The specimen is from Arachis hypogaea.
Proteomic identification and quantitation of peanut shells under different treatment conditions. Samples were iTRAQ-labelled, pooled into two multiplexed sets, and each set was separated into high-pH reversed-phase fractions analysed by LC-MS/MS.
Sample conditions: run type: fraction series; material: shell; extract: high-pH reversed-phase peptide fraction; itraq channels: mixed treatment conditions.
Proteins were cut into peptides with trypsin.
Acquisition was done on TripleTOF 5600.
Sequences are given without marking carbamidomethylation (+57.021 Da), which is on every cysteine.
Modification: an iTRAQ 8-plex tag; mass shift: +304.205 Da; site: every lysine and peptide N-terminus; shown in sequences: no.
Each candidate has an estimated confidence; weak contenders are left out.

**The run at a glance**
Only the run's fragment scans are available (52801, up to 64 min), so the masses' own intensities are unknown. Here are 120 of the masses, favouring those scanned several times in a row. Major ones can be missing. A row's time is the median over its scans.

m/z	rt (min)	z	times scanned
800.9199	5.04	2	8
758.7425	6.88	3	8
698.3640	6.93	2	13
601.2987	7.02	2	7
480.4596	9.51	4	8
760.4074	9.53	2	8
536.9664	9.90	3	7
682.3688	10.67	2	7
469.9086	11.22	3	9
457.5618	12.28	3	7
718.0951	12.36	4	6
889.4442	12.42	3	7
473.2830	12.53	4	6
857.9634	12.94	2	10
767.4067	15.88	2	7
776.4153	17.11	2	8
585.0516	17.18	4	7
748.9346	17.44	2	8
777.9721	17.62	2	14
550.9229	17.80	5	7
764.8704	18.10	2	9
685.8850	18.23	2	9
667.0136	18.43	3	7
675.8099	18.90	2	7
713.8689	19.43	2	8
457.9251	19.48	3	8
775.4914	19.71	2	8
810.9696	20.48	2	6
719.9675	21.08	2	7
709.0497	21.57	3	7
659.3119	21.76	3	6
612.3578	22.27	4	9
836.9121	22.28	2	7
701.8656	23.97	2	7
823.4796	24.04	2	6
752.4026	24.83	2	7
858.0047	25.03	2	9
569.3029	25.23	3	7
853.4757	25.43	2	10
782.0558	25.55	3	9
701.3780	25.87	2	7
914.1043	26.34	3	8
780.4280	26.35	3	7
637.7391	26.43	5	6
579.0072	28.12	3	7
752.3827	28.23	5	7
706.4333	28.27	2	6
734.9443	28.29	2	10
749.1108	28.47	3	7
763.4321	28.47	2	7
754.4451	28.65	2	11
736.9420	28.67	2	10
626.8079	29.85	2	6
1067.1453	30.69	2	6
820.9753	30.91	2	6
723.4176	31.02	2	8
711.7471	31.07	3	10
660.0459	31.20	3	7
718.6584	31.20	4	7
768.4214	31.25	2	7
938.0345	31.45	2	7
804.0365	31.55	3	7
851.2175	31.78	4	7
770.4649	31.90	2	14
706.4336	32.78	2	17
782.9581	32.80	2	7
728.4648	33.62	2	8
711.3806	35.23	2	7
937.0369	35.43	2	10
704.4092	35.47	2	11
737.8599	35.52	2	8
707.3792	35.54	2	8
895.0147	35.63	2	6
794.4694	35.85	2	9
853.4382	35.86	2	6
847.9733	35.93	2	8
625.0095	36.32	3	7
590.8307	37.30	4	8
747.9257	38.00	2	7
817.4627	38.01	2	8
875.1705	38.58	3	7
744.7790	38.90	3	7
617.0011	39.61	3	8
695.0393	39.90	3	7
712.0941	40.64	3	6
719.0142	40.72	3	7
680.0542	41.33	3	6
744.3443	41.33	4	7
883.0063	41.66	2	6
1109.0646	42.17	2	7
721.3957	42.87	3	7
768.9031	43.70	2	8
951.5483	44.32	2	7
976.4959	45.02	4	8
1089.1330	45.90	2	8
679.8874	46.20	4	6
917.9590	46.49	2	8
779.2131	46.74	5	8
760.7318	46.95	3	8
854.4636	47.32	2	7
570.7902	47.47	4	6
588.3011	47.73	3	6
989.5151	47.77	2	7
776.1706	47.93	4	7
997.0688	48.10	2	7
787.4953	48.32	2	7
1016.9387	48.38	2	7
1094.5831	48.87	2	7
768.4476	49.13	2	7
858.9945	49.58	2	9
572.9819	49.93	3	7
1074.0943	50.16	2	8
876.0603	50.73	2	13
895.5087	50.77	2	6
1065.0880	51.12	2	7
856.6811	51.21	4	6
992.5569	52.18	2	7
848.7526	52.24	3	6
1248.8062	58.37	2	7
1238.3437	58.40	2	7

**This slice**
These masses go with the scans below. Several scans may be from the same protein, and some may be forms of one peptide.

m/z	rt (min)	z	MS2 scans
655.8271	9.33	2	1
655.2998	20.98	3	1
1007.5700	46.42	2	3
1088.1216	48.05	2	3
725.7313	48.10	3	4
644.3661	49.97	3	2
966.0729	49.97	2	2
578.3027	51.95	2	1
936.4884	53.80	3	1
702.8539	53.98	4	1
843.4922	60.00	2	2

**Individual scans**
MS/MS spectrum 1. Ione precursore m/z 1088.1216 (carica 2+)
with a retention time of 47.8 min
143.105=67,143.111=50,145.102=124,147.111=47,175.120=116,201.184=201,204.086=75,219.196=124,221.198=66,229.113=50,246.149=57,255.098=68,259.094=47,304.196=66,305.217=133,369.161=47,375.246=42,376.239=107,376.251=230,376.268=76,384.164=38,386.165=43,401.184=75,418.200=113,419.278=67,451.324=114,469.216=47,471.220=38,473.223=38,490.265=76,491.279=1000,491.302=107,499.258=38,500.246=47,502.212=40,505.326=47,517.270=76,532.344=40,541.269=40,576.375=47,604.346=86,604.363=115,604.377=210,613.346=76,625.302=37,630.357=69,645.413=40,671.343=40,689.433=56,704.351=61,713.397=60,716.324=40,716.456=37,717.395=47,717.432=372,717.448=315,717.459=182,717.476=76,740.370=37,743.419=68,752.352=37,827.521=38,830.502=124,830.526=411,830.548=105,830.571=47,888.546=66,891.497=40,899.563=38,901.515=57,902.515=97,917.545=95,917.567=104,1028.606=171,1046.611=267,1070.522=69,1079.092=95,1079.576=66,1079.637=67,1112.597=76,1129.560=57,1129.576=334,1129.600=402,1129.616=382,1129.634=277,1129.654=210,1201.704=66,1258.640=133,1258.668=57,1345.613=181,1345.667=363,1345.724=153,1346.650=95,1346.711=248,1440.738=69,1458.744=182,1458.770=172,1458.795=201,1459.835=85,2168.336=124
ID: ADILISEPMGTLLVNER 99%
From: type I protein arginine methyltransferase (Ahy_A04g020799, A0A445DIK1)
Identified fragments:
y1 175.120
y3 418.200
y4 517.270
y5 630.357
y8 901.515
y10 1129.600
y11 1258.640
y12 1345.667
y13 1458.770
b1 376.251
b2 491.279
b3 604.363
b4 717.448
b5 830.526
b6 917.567
b7 1046.611
y3-NH3 401.184
y4-H2O 499.258
y4-NH3 500.246
y10-NH3 1112.597
y13-H2O 1440.738
b6-H2O 899.563
b7-H2O 1028.606
a3 576.375
prec-H2O²⁺ 1079.092
prec-NH3²⁺ 1079.576

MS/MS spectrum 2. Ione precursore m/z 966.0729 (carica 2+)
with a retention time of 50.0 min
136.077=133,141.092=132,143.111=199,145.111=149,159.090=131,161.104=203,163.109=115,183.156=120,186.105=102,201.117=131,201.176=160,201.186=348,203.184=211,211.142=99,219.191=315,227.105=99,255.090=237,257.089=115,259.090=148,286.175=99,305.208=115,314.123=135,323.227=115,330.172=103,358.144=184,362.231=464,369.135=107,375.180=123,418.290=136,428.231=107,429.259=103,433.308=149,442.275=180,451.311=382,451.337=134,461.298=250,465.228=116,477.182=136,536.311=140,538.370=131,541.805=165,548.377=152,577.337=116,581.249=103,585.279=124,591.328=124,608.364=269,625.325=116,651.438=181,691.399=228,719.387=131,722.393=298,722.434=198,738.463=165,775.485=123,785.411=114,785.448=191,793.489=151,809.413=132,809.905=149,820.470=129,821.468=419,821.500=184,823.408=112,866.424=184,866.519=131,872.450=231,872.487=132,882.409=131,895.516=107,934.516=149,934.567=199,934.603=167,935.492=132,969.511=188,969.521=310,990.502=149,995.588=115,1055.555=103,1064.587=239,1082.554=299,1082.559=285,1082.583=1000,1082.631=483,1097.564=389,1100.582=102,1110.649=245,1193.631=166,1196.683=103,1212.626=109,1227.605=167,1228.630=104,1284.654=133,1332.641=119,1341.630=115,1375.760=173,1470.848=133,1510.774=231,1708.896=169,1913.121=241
ID: GVFNVLMQSISK 99%
From: Aminotransferase class I/classII large domain-containing protein (Ahy_A08g039845, A0A445BY28)
Identified fragments:
y1 451.311
y3 651.438
y4 738.463
y5 866.519
y7 1110.649
y10 1470.848
y11²⁺ 785.448
b1 362.231
b2 461.298
b3 608.364
b5 821.468
b6 934.567
b10-H2O 1375.760
a2 433.308
whole tag 305.208

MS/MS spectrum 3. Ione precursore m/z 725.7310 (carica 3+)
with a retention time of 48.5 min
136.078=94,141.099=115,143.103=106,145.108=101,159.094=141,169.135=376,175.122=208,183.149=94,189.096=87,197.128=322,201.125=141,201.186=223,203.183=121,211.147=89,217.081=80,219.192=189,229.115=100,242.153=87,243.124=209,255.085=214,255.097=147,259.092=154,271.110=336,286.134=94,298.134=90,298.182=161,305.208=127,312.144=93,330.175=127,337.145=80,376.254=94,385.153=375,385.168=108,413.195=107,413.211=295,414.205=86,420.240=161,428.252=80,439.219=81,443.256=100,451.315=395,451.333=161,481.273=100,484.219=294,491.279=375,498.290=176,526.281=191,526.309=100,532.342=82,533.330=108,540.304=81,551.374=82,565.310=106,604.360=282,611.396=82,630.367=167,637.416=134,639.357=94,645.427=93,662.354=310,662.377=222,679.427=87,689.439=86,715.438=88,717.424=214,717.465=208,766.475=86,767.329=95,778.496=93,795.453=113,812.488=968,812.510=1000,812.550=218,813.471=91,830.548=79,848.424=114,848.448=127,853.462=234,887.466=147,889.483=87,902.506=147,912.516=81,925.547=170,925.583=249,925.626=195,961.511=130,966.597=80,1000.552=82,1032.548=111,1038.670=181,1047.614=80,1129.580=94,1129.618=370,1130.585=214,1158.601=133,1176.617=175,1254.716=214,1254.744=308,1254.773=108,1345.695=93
Same neutral mass as scan 1, at another charge. Recurring here: that scan's b1, b2, b3, y1, y5, y10 and y12.
ID: ADILISEPMGTLLVNER 90%
From: type I protein arginine methyltransferase (Ahy_A04g020799, A0A445DIK1)
Identified fragments:
y1 175.122
y5 630.367
y9 1032.548
y10 1129.618
y10²⁺ 565.310
y12 1345.695
b1 376.254
b2 491.279
b3 604.360
b4 717.465
b5 830.548
b5-H2O 812.510

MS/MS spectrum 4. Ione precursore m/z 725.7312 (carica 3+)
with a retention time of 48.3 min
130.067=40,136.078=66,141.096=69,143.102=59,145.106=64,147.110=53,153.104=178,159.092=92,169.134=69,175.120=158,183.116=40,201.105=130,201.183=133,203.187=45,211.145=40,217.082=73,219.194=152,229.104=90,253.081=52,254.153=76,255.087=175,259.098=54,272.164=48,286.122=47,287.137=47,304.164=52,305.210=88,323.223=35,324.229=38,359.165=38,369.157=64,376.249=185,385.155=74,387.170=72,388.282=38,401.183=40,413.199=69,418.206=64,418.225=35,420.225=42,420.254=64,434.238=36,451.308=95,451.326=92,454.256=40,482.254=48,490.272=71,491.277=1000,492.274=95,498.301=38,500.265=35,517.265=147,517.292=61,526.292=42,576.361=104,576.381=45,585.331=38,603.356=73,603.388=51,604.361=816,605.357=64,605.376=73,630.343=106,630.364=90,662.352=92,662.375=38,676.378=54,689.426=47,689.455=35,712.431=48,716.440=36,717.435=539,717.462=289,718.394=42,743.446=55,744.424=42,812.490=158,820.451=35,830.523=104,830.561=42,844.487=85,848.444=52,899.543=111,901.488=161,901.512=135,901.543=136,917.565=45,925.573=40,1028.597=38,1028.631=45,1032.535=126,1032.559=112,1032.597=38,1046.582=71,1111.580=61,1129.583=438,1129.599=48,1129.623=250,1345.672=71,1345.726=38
Same precursor as scan 3 and at about the same time. Recurring here: that scan's b1, b2, b3, y1, y5, y9, y10 and y12.
ID: ADILISEPMGTLLVNER 99%
From: type I protein arginine methyltransferase (Ahy_A04g020799, A0A445DIK1)
Identified fragments:
y1 175.120
y2 304.164
y3 418.206
y4 517.265
y5 630.364
y6 743.446
y7 844.487
y8 901.512
y9 1032.559
y10 1129.599
y12 1345.672
b1 376.249
b2 491.277
b3 604.361
b4 717.435
b5 830.523
b6 917.565
y2-NH3 287.137
y3-NH3 401.183
y10-H2O 1111.580
b6-H2O 899.543
b7-H2O 1028.597
a3 576.361
a4 689.455
int(SE) 217.082
int(PMG) 286.122
int(PMGT) 387.170
whole tag 305.210

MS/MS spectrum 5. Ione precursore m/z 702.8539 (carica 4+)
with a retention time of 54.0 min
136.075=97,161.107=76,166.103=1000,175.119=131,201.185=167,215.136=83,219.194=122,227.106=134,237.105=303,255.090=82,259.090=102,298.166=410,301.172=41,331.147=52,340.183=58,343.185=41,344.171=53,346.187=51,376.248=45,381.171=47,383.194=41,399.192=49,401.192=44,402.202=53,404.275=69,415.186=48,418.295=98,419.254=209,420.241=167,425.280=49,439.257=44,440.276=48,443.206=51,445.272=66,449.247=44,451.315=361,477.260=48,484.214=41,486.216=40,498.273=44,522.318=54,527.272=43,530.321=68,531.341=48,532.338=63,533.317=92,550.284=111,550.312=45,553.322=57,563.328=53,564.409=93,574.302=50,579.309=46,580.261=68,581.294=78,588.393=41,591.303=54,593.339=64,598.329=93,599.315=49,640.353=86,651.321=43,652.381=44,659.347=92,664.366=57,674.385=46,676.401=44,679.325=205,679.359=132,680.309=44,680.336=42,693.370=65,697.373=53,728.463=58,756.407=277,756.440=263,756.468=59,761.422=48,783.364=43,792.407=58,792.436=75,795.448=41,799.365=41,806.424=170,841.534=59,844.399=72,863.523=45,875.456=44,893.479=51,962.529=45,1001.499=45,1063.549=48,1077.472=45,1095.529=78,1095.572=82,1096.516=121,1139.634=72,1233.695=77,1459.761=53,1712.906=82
ID: NMEITSDPPTFMQAAIPEILER with an M+1 precursor 30%
From: Aminotransferase class I/classII large domain-containing protein (Ahy_A08g039845, A0A445BY28), if the peptide is right
Identified fragments:
y1 175.119
y4 530.321
y6 756.440
y10 1139.634
y15 1712.906
b1 419.254
b4 792.436
b5 893.479
b7 1095.529
b5-H2O 875.456

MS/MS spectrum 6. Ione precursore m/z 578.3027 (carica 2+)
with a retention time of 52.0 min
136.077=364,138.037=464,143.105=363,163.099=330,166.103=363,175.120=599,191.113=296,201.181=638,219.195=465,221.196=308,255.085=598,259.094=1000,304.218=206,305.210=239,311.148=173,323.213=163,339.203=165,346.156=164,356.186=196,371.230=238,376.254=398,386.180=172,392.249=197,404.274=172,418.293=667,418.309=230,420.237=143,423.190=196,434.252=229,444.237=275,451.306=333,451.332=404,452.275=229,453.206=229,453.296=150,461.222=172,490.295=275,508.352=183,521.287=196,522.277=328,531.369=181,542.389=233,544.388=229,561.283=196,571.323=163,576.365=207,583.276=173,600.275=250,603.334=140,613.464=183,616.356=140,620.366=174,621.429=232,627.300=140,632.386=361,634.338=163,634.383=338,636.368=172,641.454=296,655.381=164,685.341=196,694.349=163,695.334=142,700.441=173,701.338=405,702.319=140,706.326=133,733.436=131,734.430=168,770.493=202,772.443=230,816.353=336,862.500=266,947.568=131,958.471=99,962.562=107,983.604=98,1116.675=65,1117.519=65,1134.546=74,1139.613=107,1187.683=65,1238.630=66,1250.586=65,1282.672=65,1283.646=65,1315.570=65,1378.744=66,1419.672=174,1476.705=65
ID: none found

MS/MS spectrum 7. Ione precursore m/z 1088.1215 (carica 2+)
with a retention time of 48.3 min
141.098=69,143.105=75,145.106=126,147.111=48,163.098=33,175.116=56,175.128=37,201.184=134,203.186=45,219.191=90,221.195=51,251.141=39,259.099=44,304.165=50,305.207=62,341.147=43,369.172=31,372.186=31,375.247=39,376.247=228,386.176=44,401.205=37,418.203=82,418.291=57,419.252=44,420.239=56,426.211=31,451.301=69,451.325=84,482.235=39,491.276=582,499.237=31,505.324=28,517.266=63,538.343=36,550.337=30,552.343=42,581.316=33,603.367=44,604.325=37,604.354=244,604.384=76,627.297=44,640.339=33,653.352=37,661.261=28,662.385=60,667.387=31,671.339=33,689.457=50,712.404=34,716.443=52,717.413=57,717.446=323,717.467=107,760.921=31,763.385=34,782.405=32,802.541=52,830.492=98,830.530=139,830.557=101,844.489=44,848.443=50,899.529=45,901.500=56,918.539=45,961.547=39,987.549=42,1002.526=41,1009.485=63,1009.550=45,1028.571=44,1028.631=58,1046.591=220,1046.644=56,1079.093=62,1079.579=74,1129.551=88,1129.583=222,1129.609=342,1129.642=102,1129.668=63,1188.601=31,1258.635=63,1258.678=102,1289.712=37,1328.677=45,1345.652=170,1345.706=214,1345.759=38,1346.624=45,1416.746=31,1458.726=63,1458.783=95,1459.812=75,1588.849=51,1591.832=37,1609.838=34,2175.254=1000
The same precursor as scan 1. Recurring here: that scan's y1, y3, y4, y8, y10, y11, y12 and y13.
ID: ADILISEPMGTLLVNER 99%
From: type I protein arginine methyltransferase (Ahy_A04g020799, A0A445DIK1)
Identified fragments:
y1 175.116
y2 304.165
y3 418.203
y4 517.266
y7 844.489
y8 901.500
y10 1129.609
y11 1258.635
y12 1345.652
y13 1458.783
b1 376.247
b2 491.276
b3 604.354
b4 717.446
b5 830.530
b7 1046.591
y12-NH3 1328.677
b6-H2O 899.529
b7-H2O 1028.571
prec-H2O²⁺ 1079.093
prec-NH3²⁺ 1079.579

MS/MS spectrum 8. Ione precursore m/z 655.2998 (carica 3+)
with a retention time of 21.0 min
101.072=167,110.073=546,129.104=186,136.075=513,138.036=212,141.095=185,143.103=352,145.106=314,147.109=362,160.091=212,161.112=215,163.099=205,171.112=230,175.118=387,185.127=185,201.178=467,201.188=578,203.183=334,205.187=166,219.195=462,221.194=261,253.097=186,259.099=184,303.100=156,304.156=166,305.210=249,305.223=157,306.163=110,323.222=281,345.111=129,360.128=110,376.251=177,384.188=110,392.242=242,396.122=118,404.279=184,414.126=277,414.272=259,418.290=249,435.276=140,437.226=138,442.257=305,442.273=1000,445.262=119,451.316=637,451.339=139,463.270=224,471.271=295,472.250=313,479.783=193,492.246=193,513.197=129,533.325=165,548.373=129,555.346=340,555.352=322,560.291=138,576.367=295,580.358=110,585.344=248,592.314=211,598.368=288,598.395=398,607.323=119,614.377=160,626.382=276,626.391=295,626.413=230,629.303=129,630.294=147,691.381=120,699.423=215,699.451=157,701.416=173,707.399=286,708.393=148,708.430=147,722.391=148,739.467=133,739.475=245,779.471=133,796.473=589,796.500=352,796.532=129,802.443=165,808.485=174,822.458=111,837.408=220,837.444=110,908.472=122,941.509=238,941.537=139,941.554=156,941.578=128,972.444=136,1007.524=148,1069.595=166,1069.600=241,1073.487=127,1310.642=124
ID: IDNDETLDDHWMR 90%
From: Uncharacterized protein (Ahy_A04g020455, A0A445DHS1)
Identified fragments:
y1 175.118
y2 306.163
y3 492.246
y4 629.303
y7 972.444
y8 1073.487
b1 418.290
b2 533.325
imm(H) 110.073

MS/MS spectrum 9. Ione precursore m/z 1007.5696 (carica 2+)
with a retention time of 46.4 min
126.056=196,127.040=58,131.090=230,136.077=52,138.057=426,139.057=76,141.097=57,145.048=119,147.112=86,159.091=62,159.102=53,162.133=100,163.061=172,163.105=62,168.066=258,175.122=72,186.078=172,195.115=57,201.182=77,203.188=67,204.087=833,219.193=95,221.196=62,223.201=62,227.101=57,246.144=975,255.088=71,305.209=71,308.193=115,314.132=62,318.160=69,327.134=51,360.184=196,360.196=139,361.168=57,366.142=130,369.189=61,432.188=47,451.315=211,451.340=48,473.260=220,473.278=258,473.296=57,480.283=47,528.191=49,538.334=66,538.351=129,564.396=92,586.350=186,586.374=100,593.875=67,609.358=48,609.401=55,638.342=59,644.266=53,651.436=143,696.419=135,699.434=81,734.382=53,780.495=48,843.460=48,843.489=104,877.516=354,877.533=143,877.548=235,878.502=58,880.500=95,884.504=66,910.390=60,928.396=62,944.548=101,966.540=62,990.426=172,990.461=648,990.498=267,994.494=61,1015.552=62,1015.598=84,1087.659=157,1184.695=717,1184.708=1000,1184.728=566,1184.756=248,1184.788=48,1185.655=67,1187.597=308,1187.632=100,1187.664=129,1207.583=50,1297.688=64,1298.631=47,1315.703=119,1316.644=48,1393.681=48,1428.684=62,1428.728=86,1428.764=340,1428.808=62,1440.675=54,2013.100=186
ID: not identified

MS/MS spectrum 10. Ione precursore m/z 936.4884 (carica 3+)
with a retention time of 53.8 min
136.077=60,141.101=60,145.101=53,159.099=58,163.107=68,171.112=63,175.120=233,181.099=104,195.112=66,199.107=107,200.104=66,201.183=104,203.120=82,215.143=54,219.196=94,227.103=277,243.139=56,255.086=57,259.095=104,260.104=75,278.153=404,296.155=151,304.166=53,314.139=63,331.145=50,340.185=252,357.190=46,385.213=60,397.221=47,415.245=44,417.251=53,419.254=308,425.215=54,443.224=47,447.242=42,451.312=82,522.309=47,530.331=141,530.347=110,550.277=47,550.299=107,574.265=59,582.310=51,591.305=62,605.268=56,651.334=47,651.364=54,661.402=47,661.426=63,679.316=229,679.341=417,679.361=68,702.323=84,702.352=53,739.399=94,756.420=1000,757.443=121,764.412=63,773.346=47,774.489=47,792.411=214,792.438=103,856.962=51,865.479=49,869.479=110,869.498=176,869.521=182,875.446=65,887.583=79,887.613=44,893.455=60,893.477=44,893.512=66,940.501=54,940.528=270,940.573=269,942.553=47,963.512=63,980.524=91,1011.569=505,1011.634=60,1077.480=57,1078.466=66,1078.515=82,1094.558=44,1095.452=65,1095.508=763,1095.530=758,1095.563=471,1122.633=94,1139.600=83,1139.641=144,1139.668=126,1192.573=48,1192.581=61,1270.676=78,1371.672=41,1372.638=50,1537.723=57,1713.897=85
ID: NMEITSDPPTFMQAAIPEILER 99%
From: Aminotransferase class I/classII large domain-containing protein (Ahy_A08g039845, A0A445BY28)
Identified fragments:
y1 175.120
y2 304.166
y3 417.251
y4 530.331
y6 756.420
y7 869.498
y8 940.528
y9 1011.569
y10 1139.641
y11 1270.676
y15²⁺ 856.962
b1 419.254
b2 550.299
b3 679.341
b4 792.411
b5 893.477
b7 1095.530
b8 1192.581
b11 1537.723
y6-NH3 739.399
y10-NH3 1122.633
b5-H2O 875.446
b7-NH3 1078.515
a2 522.309
a3 651.334
a5 865.479
int(PT-CO) 171.112
int(PP) 195.112
int(PT) 199.107
int(QA) 200.104
int(PE) 227.103
int(MQ) 260.104
int(MQA) 331.145
int(IPE) 340.185
int(PPTFM) 574.265
int(PEILE) 582.310
int(PPTFMQ) 702.323

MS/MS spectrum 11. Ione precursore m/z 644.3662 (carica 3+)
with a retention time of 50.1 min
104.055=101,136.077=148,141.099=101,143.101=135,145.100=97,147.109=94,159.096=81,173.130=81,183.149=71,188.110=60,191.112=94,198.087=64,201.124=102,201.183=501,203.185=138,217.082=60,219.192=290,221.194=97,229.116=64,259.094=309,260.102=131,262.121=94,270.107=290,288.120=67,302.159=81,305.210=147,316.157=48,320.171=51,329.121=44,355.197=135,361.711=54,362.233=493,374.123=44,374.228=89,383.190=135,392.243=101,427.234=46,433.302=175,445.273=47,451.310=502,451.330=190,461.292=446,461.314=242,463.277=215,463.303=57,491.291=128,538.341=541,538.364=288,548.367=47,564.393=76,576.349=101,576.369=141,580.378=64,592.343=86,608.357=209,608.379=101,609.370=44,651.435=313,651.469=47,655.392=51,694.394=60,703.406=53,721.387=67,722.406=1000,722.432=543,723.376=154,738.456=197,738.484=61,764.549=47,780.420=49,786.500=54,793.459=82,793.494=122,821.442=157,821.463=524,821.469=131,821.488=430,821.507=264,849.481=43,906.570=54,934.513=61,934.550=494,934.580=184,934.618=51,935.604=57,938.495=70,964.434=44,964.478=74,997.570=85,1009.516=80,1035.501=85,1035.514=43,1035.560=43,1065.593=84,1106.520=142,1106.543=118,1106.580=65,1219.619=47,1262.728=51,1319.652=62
Same neutral mass as scan 2, in a different charge state and at about the same time. Shared peaks include that scan's b1, b3, b5, b6, y1, y3 and y4.
ID: GVFNVLMQSISK 99%
From: Aminotransferase class I/classII large domain-containing protein (Ahy_A08g039845, A0A445BY28)
Identified fragments:
y1 451.310
y2 538.341
y3 651.435
y4 738.456
y6 997.570
b1 362.233
b3 608.379
b4 722.406
b5 821.488
b6 934.580
b7 1065.593
a2 433.302
a3 580.378
a6 906.570
imm(M) 104.055
whole tag 305.210

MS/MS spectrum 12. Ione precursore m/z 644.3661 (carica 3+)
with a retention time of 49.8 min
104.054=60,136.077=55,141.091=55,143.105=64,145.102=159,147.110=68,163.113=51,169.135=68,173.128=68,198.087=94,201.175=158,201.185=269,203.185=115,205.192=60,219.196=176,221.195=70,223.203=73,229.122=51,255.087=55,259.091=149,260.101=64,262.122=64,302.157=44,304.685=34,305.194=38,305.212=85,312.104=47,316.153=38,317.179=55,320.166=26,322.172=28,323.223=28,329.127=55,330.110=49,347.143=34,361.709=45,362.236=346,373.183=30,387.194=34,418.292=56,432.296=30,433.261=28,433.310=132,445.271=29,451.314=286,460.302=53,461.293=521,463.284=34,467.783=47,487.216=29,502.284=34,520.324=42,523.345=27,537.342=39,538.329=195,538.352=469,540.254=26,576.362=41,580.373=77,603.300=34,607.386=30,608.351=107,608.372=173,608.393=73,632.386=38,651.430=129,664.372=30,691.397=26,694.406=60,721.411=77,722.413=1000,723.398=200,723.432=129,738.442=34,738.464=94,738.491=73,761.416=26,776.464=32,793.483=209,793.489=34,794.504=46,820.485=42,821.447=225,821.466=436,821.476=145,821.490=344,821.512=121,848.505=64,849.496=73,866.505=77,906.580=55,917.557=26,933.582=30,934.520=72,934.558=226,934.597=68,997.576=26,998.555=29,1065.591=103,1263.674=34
Same precursor as scan 11 and at about the same time. The peaks in common include that scan's b4, b5, b7, y1, y2, y3, y4 and y6.
ID: GVFNVLMQSISK 99%
From: Aminotransferase class I/classII large domain-containing protein (Ahy_A08g039845, A0A445BY28)
Identified fragments:
y1 451.314
y2 538.352
y3 651.430
y4 738.464
y6 997.576
b1 362.236
b3 608.372
b4 722.413
b5 821.476
b6 934.558
b7 1065.591
y5-H2O 848.505
y5-NH3 849.496
b6-NH3 917.557
b9-NH3 1263.674
a2 433.310
a3 580.373
a5 793.483
imm(M) 104.054
whole tag 305.212

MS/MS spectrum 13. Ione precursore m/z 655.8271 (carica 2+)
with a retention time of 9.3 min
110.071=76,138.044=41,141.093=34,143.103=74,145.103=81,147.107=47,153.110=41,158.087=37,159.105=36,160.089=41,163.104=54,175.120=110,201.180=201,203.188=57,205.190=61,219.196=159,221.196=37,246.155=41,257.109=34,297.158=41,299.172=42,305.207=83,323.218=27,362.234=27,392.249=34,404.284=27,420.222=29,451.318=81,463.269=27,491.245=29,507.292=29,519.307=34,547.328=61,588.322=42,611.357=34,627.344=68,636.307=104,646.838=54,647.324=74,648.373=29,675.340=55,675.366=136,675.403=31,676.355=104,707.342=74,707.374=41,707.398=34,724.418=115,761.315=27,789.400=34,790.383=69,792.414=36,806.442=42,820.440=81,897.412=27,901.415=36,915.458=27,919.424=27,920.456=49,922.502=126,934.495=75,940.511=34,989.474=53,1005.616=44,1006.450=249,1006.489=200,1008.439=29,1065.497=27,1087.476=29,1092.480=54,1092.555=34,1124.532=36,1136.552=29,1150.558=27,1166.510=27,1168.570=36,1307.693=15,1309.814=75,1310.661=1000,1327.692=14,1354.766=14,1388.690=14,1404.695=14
ID: SEDAINMAR 99%
From: Cysteine synthase (Ahy_B02g057294, A0A445ABL5)
Identified fragments:
y1 175.120
y2 246.155
y4 491.245
y6 675.366
y7 790.383
y8 919.424
b1 392.249
b3 636.307
b4 707.342
b5 820.440
b6 934.495
b8 1136.552
y8-H2O 901.415
prec-H2O²⁺ 646.838
prec-NH3²⁺ 647.324
prec 1310.661

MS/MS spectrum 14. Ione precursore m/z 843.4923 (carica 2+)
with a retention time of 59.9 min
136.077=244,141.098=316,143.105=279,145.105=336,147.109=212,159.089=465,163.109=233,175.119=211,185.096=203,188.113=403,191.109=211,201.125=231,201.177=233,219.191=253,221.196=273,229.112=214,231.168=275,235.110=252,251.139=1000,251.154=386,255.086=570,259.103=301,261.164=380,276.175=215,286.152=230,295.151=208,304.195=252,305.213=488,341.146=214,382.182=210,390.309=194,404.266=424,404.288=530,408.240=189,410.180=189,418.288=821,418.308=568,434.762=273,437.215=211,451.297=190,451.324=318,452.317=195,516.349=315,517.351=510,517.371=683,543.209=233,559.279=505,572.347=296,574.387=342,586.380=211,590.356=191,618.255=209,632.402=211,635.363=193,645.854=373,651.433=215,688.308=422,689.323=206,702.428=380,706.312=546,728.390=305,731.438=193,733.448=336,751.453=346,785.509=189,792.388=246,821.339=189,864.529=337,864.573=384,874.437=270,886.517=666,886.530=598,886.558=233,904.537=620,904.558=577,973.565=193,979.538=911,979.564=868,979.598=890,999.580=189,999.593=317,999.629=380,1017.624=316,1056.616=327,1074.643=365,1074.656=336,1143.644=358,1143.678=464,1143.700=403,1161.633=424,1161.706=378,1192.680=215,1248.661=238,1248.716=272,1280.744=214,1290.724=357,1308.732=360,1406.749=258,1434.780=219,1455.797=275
ID: VLGQTTIGSFFLV 99%
From: E3 ubiquitin-protein ligase (Ahy_A04g019817, A0A445DGL9)
Identified fragments:
y2 231.168
b1 404.288
b2 517.371
b3 574.387
b6 904.537
b7 1017.624
b8 1074.643
b10 1308.732
b11 1455.797
b6-H2O 886.530
b7-H2O 999.629
b8-H2O 1056.616
b9-H2O 1143.678
b10-H2O 1290.724
a10 1280.744
whole tag 305.213

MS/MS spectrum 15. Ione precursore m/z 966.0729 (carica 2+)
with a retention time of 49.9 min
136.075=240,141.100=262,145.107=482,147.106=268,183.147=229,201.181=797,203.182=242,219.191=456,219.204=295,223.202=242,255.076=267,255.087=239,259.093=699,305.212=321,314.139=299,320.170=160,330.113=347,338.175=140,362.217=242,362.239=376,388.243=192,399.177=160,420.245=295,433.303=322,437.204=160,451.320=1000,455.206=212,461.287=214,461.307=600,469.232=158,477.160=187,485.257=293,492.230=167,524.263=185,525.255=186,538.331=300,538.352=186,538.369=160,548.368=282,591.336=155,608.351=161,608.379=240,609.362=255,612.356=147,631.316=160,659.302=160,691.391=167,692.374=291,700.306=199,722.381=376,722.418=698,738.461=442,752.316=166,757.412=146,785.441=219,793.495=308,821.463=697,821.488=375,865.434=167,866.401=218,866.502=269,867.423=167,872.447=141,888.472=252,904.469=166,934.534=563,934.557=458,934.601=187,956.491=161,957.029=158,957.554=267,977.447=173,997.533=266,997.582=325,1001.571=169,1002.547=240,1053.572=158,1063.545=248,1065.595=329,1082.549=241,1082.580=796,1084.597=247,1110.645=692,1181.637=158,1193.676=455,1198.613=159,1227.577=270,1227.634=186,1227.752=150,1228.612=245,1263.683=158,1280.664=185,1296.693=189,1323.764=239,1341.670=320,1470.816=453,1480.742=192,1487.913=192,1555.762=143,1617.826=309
The same precursor as scan 2 and at about the same time. Recurring here: that scan's b2, b3, b6, y1, y4, y7, y10 and y11²⁺.
ID: GVFNVLMQSISK 99%
From: Aminotransferase class I/classII large domain-containing protein (Ahy_A08g039845, A0A445BY28)
Identified fragments:
y1 451.320
y2 538.352
y4 738.461
y6 997.582
y7 1110.645
y9 1323.764
y10 1470.816
y11²⁺ 785.441
b1 362.239
b2 461.307
b3 608.379
b4 722.418
b5 821.488
b6 934.557
b7 1065.595
b8 1193.676
b9-NH3 1263.683
a2 433.303
a5 793.495
prec-NH3²⁺ 957.554
whole tag 305.212

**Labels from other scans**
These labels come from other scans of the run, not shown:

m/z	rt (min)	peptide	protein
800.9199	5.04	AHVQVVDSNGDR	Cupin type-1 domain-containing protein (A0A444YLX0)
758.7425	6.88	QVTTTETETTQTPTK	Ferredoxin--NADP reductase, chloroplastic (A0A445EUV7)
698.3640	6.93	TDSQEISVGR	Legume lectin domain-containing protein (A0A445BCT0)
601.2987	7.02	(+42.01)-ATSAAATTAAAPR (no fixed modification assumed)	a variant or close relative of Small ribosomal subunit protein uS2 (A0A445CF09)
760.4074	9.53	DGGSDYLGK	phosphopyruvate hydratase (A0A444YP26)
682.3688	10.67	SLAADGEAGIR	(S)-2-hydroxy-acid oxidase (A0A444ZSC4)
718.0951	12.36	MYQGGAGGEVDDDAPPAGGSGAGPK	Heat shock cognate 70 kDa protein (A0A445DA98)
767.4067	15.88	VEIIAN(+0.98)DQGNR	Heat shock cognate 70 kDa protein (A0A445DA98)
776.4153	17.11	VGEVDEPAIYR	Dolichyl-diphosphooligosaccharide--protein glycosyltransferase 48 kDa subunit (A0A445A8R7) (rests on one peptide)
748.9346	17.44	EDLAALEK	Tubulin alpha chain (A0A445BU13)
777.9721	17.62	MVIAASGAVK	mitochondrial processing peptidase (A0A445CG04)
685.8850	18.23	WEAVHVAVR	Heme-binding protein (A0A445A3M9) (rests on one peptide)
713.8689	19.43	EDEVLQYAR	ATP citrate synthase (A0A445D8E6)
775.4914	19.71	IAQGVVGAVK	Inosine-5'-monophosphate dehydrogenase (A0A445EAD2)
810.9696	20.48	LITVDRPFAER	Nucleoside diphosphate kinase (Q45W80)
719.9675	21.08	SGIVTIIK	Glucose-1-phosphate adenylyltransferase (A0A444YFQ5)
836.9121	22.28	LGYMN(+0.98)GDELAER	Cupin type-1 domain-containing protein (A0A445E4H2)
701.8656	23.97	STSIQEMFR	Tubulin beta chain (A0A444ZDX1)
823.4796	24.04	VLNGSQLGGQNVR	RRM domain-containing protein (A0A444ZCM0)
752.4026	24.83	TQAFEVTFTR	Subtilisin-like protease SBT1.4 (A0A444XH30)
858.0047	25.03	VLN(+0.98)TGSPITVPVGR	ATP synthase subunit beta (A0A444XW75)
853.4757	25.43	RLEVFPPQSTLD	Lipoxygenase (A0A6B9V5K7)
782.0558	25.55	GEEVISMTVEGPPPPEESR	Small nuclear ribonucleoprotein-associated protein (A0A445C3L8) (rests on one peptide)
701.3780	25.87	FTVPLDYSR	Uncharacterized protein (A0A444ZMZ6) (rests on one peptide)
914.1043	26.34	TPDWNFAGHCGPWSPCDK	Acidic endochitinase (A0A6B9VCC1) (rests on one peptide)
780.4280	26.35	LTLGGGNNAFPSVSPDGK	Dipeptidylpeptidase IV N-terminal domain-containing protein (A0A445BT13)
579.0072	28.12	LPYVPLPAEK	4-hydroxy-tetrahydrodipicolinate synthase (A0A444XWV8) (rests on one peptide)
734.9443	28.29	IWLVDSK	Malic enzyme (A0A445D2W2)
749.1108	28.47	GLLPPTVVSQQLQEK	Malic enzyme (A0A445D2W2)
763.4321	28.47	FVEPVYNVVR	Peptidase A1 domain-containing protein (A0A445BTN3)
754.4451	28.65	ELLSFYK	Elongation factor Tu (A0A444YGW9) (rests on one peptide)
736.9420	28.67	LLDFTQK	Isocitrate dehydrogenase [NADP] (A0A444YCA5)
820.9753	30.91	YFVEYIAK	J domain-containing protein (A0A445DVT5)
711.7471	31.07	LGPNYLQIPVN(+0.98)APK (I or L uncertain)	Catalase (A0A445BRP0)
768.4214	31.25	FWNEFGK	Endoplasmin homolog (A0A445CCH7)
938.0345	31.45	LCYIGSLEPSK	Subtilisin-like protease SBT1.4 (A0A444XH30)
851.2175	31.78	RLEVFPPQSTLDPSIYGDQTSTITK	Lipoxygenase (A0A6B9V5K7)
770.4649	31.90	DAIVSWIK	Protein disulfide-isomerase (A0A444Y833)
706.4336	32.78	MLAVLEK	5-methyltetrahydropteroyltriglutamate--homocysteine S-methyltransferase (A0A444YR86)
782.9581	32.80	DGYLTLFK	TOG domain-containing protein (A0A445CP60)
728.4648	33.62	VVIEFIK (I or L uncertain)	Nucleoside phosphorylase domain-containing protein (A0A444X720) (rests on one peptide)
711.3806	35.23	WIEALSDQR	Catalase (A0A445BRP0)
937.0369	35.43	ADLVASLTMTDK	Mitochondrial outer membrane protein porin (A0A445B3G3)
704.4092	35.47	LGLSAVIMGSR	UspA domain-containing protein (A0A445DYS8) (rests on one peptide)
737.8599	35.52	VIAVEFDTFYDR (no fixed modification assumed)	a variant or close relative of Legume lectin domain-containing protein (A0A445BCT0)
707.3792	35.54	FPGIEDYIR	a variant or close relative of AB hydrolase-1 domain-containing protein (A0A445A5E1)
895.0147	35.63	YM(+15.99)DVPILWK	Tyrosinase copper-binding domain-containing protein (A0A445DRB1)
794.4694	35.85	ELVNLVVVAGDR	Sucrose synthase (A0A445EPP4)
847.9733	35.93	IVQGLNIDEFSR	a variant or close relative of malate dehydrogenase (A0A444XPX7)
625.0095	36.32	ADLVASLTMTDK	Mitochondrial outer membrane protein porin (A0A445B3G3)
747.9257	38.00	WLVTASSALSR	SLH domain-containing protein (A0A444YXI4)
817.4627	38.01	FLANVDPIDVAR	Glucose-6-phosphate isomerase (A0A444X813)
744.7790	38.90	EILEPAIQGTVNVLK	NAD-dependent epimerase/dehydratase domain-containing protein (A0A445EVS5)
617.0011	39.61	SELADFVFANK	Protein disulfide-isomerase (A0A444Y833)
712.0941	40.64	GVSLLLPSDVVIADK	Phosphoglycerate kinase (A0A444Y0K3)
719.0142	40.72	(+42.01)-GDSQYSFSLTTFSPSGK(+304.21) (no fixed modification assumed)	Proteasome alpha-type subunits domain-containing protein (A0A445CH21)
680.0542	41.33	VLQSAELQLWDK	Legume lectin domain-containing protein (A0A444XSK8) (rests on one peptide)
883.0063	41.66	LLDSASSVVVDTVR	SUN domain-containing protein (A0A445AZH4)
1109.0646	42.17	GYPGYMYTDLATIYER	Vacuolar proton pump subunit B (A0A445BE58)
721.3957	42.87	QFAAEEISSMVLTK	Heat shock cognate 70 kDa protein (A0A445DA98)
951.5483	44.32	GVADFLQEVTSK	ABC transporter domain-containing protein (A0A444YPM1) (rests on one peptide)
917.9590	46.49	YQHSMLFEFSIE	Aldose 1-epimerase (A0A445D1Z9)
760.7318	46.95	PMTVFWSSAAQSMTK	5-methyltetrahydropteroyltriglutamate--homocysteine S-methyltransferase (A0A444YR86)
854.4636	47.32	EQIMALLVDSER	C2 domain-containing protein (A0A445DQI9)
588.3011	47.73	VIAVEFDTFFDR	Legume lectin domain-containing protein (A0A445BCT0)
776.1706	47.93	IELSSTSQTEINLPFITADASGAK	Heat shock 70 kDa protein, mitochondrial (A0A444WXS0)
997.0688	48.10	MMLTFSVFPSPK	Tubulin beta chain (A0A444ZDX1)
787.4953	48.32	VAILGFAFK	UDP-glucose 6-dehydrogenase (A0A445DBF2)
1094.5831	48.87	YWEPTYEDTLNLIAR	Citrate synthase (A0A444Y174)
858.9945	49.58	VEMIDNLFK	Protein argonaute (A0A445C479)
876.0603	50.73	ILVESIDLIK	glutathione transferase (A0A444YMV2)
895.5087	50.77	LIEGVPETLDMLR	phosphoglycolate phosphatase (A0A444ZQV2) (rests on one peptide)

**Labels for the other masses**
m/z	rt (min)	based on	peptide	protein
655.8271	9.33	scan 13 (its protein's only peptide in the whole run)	SEDAINMAR	Cysteine synthase (A0A445ABL5) (rests on one peptide)
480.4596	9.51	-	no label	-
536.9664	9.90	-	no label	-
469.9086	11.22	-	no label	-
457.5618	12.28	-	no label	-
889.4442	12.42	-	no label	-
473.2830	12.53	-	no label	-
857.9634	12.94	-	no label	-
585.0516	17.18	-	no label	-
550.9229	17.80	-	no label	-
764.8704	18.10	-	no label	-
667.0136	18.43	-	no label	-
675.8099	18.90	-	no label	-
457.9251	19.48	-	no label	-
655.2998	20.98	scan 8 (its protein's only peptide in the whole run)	IDNDETLDDHWMR	Uncharacterized protein (A0A445DHS1) (rests on one peptide)
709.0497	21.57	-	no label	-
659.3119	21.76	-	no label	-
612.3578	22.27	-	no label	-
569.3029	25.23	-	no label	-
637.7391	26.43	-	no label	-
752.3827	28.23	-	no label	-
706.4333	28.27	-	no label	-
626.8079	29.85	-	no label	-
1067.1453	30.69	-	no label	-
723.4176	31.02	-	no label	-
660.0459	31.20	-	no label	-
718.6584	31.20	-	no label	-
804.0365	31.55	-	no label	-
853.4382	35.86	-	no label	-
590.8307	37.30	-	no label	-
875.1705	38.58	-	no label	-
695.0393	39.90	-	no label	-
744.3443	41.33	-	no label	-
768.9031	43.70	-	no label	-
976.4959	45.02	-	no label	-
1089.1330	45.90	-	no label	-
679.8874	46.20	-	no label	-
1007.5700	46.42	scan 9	no label	-
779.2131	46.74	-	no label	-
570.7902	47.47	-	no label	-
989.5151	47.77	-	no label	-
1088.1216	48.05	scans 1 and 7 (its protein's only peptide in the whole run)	ADILISEPMGTLLVNER	type I protein arginine methyltransferase (A0A445DIK1) (rests on one peptide)
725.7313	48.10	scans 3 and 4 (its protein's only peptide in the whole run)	ADILISEPMGTLLVNER	type I protein arginine methyltransferase (A0A445DIK1) (rests on one peptide)
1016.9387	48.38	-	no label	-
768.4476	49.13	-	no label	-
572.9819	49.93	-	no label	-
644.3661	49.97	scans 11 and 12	GVFNVLMQSISK	Aminotransferase class I/classII large domain-containing protein (A0A445BY28)
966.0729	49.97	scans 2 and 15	GVFNVLMQSISK	Aminotransferase class I/classII large domain-containing protein (A0A445BY28)
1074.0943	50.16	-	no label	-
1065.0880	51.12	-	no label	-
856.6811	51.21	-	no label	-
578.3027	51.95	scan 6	no label	-
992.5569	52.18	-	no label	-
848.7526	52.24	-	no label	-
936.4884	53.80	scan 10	NMEITSDPPTFMQAAIPEILER	Aminotransferase class I/classII large domain-containing protein (A0A445BY28)
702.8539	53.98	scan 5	NMEITSDPPTFMQAAIPEILER with an M+1 precursor (only a guess)	Aminotransferase class I/classII large domain-containing protein (A0A445BY28), if the peptide is right
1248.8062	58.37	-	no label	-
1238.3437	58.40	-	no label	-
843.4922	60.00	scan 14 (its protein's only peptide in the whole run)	VLGQTTIGSFFLV	E3 ubiquitin-protein ligase (A0A445DGL9) (rests on one peptide)

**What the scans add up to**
- Scans 2, 10, 11, 12 and 15: 2 peptides of Aminotransferase class I/classII large domain-containing protein (Ahy_A08g039845, A0A445BY28). These scans cover residues 21-32 and 278-299 of its 417 residues. Scan 5 may belong here too.